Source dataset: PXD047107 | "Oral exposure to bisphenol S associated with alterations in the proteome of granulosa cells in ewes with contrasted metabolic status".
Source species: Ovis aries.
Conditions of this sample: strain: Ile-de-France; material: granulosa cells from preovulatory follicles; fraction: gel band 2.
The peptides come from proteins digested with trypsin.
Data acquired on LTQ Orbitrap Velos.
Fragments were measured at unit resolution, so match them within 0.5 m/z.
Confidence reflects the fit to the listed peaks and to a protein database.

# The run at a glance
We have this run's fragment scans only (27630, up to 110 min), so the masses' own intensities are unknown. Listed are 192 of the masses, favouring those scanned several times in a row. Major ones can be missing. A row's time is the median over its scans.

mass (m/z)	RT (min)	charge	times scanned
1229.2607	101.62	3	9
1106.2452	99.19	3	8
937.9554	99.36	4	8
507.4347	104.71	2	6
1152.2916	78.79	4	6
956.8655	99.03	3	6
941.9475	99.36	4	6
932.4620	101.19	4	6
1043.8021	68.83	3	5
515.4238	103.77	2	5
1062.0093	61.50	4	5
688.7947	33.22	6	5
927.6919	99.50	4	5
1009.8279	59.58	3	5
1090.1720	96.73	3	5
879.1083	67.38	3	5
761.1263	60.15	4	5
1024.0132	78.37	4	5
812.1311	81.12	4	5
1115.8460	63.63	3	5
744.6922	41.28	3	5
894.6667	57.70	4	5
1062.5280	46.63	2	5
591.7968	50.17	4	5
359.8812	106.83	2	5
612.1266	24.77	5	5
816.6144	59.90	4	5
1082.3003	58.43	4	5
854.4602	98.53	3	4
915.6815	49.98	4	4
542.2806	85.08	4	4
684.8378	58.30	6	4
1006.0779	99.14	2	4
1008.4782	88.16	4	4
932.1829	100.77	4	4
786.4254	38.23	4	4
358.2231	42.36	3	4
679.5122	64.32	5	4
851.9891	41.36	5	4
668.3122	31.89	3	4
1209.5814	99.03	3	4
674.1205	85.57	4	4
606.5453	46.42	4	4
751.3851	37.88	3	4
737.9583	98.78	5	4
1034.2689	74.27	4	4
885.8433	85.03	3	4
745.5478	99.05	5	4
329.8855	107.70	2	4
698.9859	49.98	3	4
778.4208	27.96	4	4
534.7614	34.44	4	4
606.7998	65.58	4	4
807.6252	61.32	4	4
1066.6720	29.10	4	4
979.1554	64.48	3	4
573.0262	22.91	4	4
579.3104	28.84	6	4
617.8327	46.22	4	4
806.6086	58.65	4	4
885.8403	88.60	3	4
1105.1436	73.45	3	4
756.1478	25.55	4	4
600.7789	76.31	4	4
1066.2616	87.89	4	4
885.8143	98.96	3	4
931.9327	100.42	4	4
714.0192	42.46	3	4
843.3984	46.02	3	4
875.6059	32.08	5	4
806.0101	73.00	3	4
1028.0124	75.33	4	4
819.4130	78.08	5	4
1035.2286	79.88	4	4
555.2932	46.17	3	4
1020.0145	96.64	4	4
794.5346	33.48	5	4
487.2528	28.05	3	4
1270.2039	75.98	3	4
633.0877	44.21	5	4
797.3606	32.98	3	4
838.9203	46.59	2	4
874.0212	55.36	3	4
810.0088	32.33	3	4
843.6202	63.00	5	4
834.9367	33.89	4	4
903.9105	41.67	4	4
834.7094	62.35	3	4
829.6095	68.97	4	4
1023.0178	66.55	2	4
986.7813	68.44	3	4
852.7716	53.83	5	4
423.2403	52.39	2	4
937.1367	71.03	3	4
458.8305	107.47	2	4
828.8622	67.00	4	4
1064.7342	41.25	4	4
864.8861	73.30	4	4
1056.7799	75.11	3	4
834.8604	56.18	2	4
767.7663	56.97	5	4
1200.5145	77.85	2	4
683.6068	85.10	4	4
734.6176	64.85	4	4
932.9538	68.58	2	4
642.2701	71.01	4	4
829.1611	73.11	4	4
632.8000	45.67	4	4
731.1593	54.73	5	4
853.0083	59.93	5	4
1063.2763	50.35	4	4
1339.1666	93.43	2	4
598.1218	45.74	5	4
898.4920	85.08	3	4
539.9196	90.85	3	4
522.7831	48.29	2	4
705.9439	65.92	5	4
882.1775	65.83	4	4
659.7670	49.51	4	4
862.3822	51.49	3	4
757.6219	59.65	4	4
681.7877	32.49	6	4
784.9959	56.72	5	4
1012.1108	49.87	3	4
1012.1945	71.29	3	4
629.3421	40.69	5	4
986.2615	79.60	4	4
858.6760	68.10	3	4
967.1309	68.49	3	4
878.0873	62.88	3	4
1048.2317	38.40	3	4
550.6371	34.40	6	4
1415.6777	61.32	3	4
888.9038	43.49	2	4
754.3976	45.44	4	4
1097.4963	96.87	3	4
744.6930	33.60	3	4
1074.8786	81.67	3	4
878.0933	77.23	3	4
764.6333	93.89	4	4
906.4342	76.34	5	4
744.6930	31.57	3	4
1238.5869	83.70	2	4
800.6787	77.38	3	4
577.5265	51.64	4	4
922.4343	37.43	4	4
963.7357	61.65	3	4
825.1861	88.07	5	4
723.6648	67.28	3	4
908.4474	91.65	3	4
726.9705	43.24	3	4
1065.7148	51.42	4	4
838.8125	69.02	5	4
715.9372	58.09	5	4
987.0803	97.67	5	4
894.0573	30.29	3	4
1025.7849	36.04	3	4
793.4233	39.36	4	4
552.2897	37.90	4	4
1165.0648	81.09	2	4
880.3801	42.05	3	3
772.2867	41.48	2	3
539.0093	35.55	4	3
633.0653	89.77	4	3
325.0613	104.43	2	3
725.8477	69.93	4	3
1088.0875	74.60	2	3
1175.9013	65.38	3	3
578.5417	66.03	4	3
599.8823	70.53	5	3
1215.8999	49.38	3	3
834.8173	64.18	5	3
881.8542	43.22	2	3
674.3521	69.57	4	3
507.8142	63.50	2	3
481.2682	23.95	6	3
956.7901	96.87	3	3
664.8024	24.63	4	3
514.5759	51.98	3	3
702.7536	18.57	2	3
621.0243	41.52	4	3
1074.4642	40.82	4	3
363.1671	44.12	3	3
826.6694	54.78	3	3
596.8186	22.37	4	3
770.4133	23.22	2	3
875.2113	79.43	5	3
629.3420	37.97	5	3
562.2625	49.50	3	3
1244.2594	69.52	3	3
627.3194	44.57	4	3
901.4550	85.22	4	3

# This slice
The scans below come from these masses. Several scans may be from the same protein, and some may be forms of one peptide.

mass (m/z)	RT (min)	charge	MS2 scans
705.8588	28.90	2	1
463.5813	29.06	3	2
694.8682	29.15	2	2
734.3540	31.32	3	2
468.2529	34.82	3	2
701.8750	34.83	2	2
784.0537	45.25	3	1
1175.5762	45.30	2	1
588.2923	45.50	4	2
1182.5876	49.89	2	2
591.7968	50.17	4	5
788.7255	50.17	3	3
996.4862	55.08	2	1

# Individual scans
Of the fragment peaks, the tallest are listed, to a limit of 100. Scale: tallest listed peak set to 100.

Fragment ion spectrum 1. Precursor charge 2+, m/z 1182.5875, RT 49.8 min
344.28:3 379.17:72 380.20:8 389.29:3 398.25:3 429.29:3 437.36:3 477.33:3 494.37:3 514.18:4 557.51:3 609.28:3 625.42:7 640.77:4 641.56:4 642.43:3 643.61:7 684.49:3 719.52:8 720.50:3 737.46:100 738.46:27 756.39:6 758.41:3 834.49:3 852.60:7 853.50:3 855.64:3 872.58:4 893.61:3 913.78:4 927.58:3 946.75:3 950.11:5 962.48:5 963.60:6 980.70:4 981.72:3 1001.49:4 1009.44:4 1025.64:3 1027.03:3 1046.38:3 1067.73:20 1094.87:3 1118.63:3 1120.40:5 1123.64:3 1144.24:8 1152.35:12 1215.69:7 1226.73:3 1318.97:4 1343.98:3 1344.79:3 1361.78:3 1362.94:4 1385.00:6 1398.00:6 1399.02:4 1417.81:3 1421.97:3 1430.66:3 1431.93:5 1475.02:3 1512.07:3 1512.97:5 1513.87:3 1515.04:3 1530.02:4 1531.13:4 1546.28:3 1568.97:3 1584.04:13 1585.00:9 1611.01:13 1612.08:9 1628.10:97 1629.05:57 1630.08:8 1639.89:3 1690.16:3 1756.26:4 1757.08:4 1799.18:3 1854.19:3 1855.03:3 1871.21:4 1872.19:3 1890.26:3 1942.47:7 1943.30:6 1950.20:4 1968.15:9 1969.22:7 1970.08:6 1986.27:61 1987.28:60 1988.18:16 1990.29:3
Call: none found

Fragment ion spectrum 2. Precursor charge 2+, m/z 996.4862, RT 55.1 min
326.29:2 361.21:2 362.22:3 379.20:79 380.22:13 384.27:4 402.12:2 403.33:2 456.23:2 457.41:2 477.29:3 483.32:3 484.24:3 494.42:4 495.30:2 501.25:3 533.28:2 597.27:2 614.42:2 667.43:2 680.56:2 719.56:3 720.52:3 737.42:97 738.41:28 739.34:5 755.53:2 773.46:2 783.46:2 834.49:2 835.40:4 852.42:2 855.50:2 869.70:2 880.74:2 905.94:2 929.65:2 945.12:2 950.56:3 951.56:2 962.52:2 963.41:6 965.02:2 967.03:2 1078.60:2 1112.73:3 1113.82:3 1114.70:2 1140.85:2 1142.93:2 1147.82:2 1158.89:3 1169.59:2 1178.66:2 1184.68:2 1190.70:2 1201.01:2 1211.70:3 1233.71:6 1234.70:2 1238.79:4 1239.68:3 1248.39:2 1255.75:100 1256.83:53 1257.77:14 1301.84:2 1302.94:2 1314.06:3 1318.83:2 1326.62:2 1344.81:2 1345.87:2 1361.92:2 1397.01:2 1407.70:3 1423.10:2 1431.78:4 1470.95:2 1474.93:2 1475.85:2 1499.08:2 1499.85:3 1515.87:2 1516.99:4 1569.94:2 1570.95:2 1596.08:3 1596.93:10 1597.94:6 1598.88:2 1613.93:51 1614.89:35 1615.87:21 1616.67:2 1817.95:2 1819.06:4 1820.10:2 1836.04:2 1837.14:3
Call: GGWTVIQNRQDGSVDFGR
Confidence in the match: 99%
Other contenders: none in contention
Marked peaks: 1255.75 (b11); 737.42 (y7); 379.20 (y3); 1256.83 (b11 isotope); 1613.93 (b15); 1614.89 (b15 isotope); 738.41 (y7 isotope); 380.22 (y3 isotope); 1596.93 (b15-NH3); 1597.94 (b15-NH3 isotope); 1233.71 (y11-NH3); 835.40 (y8-NH3); 1238.79 (b11-NH3); 494.42 (y4); 384.27 (b4-H2O); 1112.73 (a10); 719.56 (y7-H2O); 477.29 (y4-NH3); 362.22 (y3-NH3); 1239.68 (b11-NH3 isotope); 483.32 (b5-H2O); 501.25 (b5); 962.52 (y9-H2O); 1474.93 (y13-NH3); 680.56 (y6); 361.21 (y3-H2O); 1234.70 (y11-NH3 isotope); 852.42 (y8); 1817.95 (b17); 1475.85 (y13-NH3 isotope)

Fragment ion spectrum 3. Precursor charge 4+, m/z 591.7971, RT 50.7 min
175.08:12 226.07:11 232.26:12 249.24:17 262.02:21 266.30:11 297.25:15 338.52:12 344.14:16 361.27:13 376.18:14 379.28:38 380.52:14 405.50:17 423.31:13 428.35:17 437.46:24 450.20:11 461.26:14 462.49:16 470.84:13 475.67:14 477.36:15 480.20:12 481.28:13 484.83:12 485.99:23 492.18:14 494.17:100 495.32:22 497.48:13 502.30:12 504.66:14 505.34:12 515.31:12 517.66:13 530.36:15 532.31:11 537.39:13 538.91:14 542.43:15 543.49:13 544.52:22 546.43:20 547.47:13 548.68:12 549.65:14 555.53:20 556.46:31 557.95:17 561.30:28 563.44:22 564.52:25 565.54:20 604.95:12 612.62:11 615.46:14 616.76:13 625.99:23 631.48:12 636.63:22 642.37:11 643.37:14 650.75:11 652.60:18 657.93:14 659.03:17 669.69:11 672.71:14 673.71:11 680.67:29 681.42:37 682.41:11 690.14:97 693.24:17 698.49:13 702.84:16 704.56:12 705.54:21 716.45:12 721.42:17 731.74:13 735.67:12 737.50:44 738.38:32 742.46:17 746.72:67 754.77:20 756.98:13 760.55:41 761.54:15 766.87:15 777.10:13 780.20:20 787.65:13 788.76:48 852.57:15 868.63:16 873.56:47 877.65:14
Call: none found

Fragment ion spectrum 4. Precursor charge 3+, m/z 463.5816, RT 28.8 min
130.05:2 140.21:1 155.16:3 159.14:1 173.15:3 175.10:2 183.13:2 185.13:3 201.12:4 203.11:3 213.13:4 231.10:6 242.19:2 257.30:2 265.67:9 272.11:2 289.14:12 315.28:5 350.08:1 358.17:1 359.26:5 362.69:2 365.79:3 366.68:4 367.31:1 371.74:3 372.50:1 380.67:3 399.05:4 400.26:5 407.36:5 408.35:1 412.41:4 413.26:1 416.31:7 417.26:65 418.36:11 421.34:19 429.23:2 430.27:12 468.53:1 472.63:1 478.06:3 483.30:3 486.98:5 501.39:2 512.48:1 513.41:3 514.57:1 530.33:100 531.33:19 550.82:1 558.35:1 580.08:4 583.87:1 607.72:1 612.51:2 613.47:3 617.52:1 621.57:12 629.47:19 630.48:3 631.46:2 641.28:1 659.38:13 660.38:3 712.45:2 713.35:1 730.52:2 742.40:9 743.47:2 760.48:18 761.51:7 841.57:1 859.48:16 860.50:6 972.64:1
Call: TEKGGWTVIQNR
Confidence in the match: 99%
Other contenders: none in contention
Marked peaks: 530.33 (y4); 417.26 (y3); 629.47 (y5); 421.34 (b8-H2O++); 531.33 (y4 isotope); 760.48 (b7); 859.48 (b8); 659.38 (b6); 289.14 (y2); 430.27 (b8++ or y11+++); 418.36 (y3 isotope); 265.67 (y4++); 742.40 (b7-H2O); 761.51 (b7 isotope); 416.31 (b4); 860.50 (b8 isotope); 231.10 (b2); 359.26 (b3); 486.98 (b9++); 400.26 (y3-NH3); 315.28 (y5++); 213.13 (b2-H2O); 580.08 (y10++); 660.38 (b6 isotope); 630.48 (y5 isotope); 203.11 (a2); 513.41 (y4-NH3); 371.74 (b7-H2O++); 380.67 (b7++); 365.79 (y6++); 712.45 (y6-H2O); 730.52 (y6); 743.47 (b7-H2O isotope); 514.57 (y4-NH3 isotope)

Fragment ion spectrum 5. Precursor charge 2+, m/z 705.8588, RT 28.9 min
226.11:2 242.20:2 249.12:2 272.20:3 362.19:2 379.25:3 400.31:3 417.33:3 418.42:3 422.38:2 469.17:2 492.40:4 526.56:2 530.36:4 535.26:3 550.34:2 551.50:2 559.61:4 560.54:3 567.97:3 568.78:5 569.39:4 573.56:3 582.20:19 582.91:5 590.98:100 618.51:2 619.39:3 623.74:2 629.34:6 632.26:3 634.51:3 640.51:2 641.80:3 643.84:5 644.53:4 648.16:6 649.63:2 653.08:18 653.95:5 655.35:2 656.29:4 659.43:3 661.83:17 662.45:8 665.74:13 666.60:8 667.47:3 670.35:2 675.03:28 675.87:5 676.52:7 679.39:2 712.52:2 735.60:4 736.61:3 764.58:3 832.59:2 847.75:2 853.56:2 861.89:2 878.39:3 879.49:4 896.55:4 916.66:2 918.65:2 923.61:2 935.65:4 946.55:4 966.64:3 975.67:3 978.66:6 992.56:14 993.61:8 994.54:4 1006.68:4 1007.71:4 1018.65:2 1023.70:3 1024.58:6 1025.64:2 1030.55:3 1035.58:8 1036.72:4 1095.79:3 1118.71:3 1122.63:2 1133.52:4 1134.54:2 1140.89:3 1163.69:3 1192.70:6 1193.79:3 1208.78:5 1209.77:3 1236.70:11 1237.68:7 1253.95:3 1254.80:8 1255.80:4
Call: TEKGGWTVIQNR with a sodium ion in place of a proton (+21.982 Da); the site is not settled
Confidence in the match: 40%
Other contenders: none in contention
Marked peaks: 1236.70 (b11); 1237.68 (b11 isotope); 629.34 (y5); 530.36 (y4); 417.33 (y3); 1030.55 (y9); 1122.63 (b10)

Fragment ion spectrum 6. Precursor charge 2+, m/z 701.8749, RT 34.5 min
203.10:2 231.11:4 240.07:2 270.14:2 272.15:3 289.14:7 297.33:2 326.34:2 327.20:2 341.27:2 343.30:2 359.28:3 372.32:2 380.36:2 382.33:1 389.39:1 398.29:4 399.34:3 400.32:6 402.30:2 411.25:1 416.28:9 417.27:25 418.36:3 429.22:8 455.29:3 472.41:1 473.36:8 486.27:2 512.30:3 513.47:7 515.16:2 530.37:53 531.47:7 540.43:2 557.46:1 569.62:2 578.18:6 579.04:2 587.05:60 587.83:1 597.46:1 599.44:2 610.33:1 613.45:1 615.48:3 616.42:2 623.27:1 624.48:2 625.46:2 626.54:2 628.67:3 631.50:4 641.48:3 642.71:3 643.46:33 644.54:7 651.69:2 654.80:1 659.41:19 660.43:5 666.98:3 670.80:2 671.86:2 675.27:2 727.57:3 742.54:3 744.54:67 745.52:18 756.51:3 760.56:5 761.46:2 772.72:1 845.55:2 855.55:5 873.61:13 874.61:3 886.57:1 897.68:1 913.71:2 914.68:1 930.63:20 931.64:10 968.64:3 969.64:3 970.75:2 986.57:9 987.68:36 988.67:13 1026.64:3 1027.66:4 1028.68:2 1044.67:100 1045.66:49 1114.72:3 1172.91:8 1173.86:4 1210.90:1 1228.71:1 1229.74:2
Call: none found

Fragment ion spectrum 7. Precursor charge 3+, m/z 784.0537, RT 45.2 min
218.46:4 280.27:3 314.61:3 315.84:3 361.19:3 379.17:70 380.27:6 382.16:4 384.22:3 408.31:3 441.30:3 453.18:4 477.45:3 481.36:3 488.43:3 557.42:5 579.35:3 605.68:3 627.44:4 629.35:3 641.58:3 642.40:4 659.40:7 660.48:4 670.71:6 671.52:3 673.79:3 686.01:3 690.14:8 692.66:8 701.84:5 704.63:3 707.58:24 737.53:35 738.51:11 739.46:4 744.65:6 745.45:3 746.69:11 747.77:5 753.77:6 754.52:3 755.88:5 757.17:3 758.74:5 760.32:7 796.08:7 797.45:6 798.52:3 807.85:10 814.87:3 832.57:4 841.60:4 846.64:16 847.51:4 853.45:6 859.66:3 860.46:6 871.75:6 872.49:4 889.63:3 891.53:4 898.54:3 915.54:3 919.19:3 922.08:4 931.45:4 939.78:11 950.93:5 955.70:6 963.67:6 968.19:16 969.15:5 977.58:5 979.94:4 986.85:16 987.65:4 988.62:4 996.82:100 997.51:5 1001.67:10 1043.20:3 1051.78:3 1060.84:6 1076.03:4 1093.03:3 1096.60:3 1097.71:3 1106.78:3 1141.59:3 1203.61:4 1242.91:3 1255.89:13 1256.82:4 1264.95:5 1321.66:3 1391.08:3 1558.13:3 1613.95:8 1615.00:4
Relative to scan 2, the neutral mass is about 358.18 Da heavier. Shared peaks include scan 2's y3 and y7. Moved by the same mass: that scan's b11 to 1613.95 (b14 here).
Call: TEKGGWTVIQNRQDGSVDFGR
Confidence in the match: 99%
Other contenders: none in contention
Marked peaks: 996.82 (y18++); 379.17 (y3); 737.53 (y7); 986.85 (b18++); 968.19 (y17++); 846.64 (y15++); 939.78 (y16++); 738.51 (y7 isotope); 746.69 (y13++); 807.85 (b14++); 1613.95 (b14); 690.14 (y12++); 659.40 (b6); 796.08 (y14++); 760.32 (b7); 380.27 (y3 isotope); 642.40 (b6-NH3); 660.48 (b6 isotope); 1615.00 (b14 isotope); 686.01 (b12++)

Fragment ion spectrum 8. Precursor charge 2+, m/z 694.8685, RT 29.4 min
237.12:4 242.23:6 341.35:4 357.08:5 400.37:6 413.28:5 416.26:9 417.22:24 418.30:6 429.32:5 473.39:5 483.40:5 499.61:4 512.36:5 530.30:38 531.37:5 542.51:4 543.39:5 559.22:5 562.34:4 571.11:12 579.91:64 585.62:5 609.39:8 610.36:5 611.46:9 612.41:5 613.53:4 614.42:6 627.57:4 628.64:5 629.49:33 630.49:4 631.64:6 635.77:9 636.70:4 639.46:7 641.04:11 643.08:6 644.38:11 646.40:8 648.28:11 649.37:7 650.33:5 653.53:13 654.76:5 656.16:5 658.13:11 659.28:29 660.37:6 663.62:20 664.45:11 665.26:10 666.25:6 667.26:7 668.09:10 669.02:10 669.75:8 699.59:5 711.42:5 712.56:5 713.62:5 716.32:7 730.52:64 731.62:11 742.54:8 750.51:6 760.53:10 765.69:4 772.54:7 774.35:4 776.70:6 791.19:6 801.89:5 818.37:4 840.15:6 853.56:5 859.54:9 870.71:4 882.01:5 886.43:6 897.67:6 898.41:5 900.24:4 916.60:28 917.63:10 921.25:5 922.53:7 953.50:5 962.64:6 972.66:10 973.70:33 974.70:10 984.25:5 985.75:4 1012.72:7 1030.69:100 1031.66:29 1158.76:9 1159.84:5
The same neutral mass as scan 4, in a different charge state. The peaks in common include that scan's b6, b7, b8, y3, y4, y5, y6 and y10++.
Call: TEKGGWTVIQNR
Confidence in the match: 99%
Other contenders: none in contention
Marked peaks: 1030.69 (y9); 730.52 (y6); 579.91 (y10++); 530.30 (y4); 973.70 (y8); 629.49 (y5); 659.28 (b6); 1031.66 (y9 isotope); 916.60 (y7); 417.22 (y3); 571.11 (y10-H2O++); 731.62 (y6 isotope); 644.38 (y11++); 760.53 (b7); 974.70 (y8 isotope); 917.63 (y7 isotope); 972.66 (b9); 416.26 (b4); 1158.76 (y10); 611.46 (y5-H2O); 859.54 (b8); 742.54 (b7-H2O); 1012.72 (y9-H2O); 418.30 (y3 isotope); 400.37 (y3-NH3); 660.37 (b6 isotope); 473.39 (b5); 512.36 (y4-H2O); 531.37 (y4 isotope); 1159.84 (y10 isotope); 341.35 (b3-H2O); 630.49 (y5 isotope)

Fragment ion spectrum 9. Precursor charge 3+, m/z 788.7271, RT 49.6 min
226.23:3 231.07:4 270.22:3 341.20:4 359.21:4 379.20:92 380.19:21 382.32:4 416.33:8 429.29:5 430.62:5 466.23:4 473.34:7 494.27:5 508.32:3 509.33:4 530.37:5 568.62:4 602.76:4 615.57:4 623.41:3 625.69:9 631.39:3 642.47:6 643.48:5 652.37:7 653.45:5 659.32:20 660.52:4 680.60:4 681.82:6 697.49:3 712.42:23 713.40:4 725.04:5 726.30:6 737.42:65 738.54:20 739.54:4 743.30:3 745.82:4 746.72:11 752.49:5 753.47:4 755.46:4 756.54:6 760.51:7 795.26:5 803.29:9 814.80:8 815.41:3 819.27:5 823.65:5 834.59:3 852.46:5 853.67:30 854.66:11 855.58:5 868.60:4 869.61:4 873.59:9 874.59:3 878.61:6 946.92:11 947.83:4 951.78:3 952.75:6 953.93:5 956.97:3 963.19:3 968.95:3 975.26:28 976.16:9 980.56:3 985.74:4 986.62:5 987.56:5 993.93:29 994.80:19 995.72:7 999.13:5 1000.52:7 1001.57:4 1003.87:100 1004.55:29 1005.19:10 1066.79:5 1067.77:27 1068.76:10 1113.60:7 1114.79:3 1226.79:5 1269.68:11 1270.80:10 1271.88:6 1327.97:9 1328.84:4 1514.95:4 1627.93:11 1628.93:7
Call: unknown

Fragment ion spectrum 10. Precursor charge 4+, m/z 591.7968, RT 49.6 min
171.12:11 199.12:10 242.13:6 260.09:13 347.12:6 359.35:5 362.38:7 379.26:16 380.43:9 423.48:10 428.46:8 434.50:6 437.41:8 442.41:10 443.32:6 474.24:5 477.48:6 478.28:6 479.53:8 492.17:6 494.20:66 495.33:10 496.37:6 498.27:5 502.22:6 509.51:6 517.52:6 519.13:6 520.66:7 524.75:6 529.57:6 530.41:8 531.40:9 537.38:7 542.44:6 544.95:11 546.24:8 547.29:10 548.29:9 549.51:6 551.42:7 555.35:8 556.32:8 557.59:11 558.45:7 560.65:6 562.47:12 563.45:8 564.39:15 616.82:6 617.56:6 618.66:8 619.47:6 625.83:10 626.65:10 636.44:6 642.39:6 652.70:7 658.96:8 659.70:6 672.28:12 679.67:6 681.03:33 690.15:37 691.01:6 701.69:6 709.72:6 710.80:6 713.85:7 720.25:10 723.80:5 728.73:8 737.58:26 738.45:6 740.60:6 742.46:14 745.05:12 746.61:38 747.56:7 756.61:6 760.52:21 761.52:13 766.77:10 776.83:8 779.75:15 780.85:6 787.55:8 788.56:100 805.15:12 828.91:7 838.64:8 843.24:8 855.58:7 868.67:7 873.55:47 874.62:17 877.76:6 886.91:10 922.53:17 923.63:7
Call: TE(+14.02)KGGWTVIQNRQDGSVDFGR
Confidence in the match: 20%
Other contenders: TEK(+14.02)GGWTVIQNRQDGSVDFGR (15%)
Marked peaks, taking the likeliest candidate: 494.20 (y4); 873.55 (b8); 746.61 (y13++); 690.15 (y12++); 681.03 (y12-H2O++); 737.58 (y7 or y13-H2O++); 874.62 (b8 isotope); 379.26 (y3); 495.33 (y4 isotope); 625.83 (y11++); 886.91 (b16++); 437.41 (b8++)

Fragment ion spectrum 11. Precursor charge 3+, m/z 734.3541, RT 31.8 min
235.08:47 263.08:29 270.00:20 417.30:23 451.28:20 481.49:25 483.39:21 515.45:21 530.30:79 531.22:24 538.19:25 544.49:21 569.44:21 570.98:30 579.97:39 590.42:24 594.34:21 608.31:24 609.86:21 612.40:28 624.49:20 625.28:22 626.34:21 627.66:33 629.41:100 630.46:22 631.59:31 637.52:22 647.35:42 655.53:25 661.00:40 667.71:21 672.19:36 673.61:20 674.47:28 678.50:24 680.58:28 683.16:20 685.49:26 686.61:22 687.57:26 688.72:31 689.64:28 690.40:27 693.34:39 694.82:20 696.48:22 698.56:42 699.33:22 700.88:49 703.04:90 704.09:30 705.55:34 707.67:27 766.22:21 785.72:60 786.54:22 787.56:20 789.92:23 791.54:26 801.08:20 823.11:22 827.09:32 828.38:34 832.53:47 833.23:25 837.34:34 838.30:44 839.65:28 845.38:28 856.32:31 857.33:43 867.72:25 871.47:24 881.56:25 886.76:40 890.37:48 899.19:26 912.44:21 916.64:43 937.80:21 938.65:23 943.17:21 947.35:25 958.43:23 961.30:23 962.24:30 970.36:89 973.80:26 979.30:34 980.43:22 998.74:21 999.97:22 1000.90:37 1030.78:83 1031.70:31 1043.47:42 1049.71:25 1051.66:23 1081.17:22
Compared with scan 4, the neutral mass is about 812.32 Da heavier. Shared peaks include that scan's y3, y4, y5 and y10++. Moved by the same mass: scan 4's b2 to 1043.47 (b8 here).
Call: VYC(+57.02)DM(+15.99)KTEKGGWTVIQNR
Confidence in the match: 99%
Other contenders: none in contention
Marked peaks: 629.41 (y5); 970.36 (y16++); 1030.78 (y9); 530.30 (y4); 890.37 (y15++); 832.53 (y14++); 235.08 (a2); 916.64 (y7); 647.35 (y16+++); 1043.47 (b8); 579.97 (y10++); 1031.70 (y9 isotope); 263.08 (b2); 612.40 (y5-NH3); 538.19 (b4); 531.22 (y4 isotope); 1051.66 (y17++); 417.30 (y3); 630.46 (y5 isotope); 694.82 (y12++)

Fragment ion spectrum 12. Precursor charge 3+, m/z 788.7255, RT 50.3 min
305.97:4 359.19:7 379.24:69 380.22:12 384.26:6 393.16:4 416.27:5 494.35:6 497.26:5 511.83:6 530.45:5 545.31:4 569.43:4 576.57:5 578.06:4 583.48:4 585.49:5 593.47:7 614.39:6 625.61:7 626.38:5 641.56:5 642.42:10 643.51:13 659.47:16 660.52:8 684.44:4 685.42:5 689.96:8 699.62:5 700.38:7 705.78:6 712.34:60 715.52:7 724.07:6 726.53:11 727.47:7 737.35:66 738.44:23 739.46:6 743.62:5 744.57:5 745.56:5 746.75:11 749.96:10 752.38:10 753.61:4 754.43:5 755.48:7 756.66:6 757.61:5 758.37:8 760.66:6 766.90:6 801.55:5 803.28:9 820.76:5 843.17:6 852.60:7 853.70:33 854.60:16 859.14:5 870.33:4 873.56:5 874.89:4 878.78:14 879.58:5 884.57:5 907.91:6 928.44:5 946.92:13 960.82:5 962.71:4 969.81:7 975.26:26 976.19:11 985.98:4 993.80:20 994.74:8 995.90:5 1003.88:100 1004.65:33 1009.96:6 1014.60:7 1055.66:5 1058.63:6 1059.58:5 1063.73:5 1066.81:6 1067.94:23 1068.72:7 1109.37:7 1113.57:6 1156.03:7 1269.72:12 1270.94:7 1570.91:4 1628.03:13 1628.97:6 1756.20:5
Call: none found

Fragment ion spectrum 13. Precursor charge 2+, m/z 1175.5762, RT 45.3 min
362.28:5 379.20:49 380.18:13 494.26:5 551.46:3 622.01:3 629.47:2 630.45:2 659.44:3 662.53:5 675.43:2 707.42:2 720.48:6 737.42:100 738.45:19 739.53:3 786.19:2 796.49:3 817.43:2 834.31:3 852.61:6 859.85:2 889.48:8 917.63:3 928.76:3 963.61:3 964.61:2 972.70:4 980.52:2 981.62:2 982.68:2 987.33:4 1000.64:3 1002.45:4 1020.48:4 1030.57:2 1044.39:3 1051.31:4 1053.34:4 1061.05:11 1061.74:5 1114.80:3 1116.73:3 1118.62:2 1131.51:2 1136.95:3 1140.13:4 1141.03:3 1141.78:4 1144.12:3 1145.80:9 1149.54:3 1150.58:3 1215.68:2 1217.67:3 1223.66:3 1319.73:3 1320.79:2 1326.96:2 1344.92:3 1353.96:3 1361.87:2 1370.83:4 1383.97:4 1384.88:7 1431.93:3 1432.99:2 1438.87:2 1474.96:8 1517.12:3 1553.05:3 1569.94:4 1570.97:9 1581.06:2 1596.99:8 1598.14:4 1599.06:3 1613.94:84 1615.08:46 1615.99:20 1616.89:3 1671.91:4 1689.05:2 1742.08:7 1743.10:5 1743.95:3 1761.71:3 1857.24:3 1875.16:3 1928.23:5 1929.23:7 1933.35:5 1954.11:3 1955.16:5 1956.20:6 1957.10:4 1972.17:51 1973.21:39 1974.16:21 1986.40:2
Same neutral mass as scan 7, in a different charge state and at about the same time. Recurring here: scan 7's b6, b14, y3 and y7.
Call: TEKGGWTVIQNRQDGSVDFGR
Confidence in the match: 90%
Other contenders: none in contention
Marked peaks: 737.42 (y7); 1613.94 (b14); 1972.17 (b18); 379.20 (y3); 1615.08 (b14 isotope); 1973.21 (b18 isotope); 738.45 (y7 isotope); 380.18 (y3 isotope); 1474.96 (y13-NH3); 1596.99 (b14-NH3); 1956.20 (b18-NH3 isotope); 720.48 (y7-NH3); 852.61 (y8); 1955.16 (b18-NH3); 494.26 (y4); 362.28 (y3-NH3); 972.70 (b9); 1598.14 (b14-NH3 isotope); 1370.83 (b12); 1954.11 (b18-H2O); 659.44 (b6); 1118.62 (y10-H2O); 980.52 (y9)

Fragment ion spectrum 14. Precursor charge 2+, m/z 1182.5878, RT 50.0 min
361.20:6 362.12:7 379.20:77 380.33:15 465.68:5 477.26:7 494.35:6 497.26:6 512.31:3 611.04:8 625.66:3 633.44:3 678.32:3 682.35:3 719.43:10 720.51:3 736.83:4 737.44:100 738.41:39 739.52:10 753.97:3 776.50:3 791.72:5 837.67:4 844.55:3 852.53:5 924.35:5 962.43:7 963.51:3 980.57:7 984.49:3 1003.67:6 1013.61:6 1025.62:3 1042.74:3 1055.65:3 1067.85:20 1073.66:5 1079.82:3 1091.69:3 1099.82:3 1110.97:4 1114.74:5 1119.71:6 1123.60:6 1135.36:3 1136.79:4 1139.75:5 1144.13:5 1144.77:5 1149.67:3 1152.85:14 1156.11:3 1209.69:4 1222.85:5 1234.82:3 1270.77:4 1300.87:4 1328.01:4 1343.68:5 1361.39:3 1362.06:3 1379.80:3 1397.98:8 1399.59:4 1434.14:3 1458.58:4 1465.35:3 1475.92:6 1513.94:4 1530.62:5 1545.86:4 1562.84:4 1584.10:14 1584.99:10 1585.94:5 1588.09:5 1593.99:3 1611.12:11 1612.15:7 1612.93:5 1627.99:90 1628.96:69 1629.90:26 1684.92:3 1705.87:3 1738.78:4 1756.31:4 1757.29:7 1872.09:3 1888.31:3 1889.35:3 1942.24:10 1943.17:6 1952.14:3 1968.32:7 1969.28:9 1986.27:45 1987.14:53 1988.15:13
Call: no confident match

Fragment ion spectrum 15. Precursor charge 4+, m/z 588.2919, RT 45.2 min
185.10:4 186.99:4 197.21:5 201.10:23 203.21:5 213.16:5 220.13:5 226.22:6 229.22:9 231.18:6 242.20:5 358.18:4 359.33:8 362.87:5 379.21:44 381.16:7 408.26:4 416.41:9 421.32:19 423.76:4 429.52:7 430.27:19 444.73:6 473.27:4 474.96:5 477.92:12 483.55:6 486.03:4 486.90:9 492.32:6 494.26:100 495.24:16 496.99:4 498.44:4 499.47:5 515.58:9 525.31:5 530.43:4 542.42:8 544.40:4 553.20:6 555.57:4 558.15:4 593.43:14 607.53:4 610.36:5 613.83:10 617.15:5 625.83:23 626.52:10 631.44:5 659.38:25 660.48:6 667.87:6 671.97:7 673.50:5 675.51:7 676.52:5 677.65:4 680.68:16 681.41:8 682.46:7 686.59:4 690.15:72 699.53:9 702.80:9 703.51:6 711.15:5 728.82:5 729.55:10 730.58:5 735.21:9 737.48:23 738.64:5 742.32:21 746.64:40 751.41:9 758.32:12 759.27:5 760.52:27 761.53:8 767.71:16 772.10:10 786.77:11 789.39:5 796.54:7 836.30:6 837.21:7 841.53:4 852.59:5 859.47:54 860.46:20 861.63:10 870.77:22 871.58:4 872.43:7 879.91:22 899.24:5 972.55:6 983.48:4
The same neutral mass as scan 13, at another charge and at about the same time. Recurring here: scan 13's b6, b9, y3, y4, y7 and y8.
Call: TEKGGWTVIQNRQDGSVDFGR
Confidence in the match: 99%
Other contenders: none in contention
Marked peaks: 494.26 (y4); 690.15 (y12++); 859.47 (b8); 379.21 (y3); 746.64 (y13++); 760.52 (b7); 659.38 (b6); 625.83 (y11++); 737.48 (y7); 879.91 (b16++); 860.46 (b8 isotope); 430.27 (b8++); 495.24 (y4 isotope); 593.43 (y5); 416.41 (b4); 486.90 (b9++); 359.33 (b3); 761.53 (b7 isotope); 660.48 (b6 isotope); 972.55 (b9); 231.18 (b2); 852.59 (y8); 738.64 (y7 isotope); 203.21 (a2); 473.27 (b5)

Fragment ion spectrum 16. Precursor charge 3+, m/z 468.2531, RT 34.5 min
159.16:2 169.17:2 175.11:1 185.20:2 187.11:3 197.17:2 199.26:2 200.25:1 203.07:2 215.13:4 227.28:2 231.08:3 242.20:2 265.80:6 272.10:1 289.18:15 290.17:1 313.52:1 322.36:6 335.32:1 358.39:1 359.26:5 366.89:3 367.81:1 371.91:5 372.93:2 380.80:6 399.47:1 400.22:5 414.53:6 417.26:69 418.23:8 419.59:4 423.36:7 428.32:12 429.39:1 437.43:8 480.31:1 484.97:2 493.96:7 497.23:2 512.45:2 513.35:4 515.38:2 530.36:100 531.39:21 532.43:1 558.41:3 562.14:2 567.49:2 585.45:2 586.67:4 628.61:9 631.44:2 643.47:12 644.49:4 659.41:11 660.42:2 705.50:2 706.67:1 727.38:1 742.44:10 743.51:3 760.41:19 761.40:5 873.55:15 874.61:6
Call: no reliable match

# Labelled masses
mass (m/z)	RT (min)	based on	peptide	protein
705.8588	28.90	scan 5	TEKGGWTVIQNR plus a sodium ion in place of a proton (+21.982 Da), site not determined (only a guess)	Fibrinogen beta chain (A0A836CUX2), if the peptide is right
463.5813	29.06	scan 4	TEKGGWTVIQNR	Fibrinogen beta chain (A0A836CUX2)
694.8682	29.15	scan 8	TEKGGWTVIQNR	Fibrinogen beta chain (A0A836CUX2)
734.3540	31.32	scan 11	VYC(+57.02)DM(+15.99)KTEKGGWTVIQNR	Fibrinogen beta chain (A0A836CUX2)
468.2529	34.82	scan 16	not assigned	-
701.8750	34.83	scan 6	not assigned	-
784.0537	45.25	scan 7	TEKGGWTVIQNRQDGSVDFGR	Fibrinogen beta chain (A0A836CUX2)
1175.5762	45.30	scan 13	TEKGGWTVIQNRQDGSVDFGR	Fibrinogen beta chain (A0A836CUX2)
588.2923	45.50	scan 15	TEKGGWTVIQNRQDGSVDFGR	Fibrinogen beta chain (A0A836CUX2)
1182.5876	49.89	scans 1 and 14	not assigned	-
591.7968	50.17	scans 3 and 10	TE(+14.02)KGGWTVIQNRQDGSVDFGR (only a guess)	Fibrinogen beta chain (A0A836CUX2), if the peptide is right
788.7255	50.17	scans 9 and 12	not assigned	-
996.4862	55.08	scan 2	GGWTVIQNRQDGSVDFGR	Fibrinogen beta chain (A0A836CUX2)

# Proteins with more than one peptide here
- Scans 2, 4, 7, 8, 11, 13 and 15: 4 peptides of Fibrinogen beta chain (JEQ12_007054, A0A836CUX2). These scans cover residues 271-297 of its 494 residues. Scans 5 and 10 may belong here too.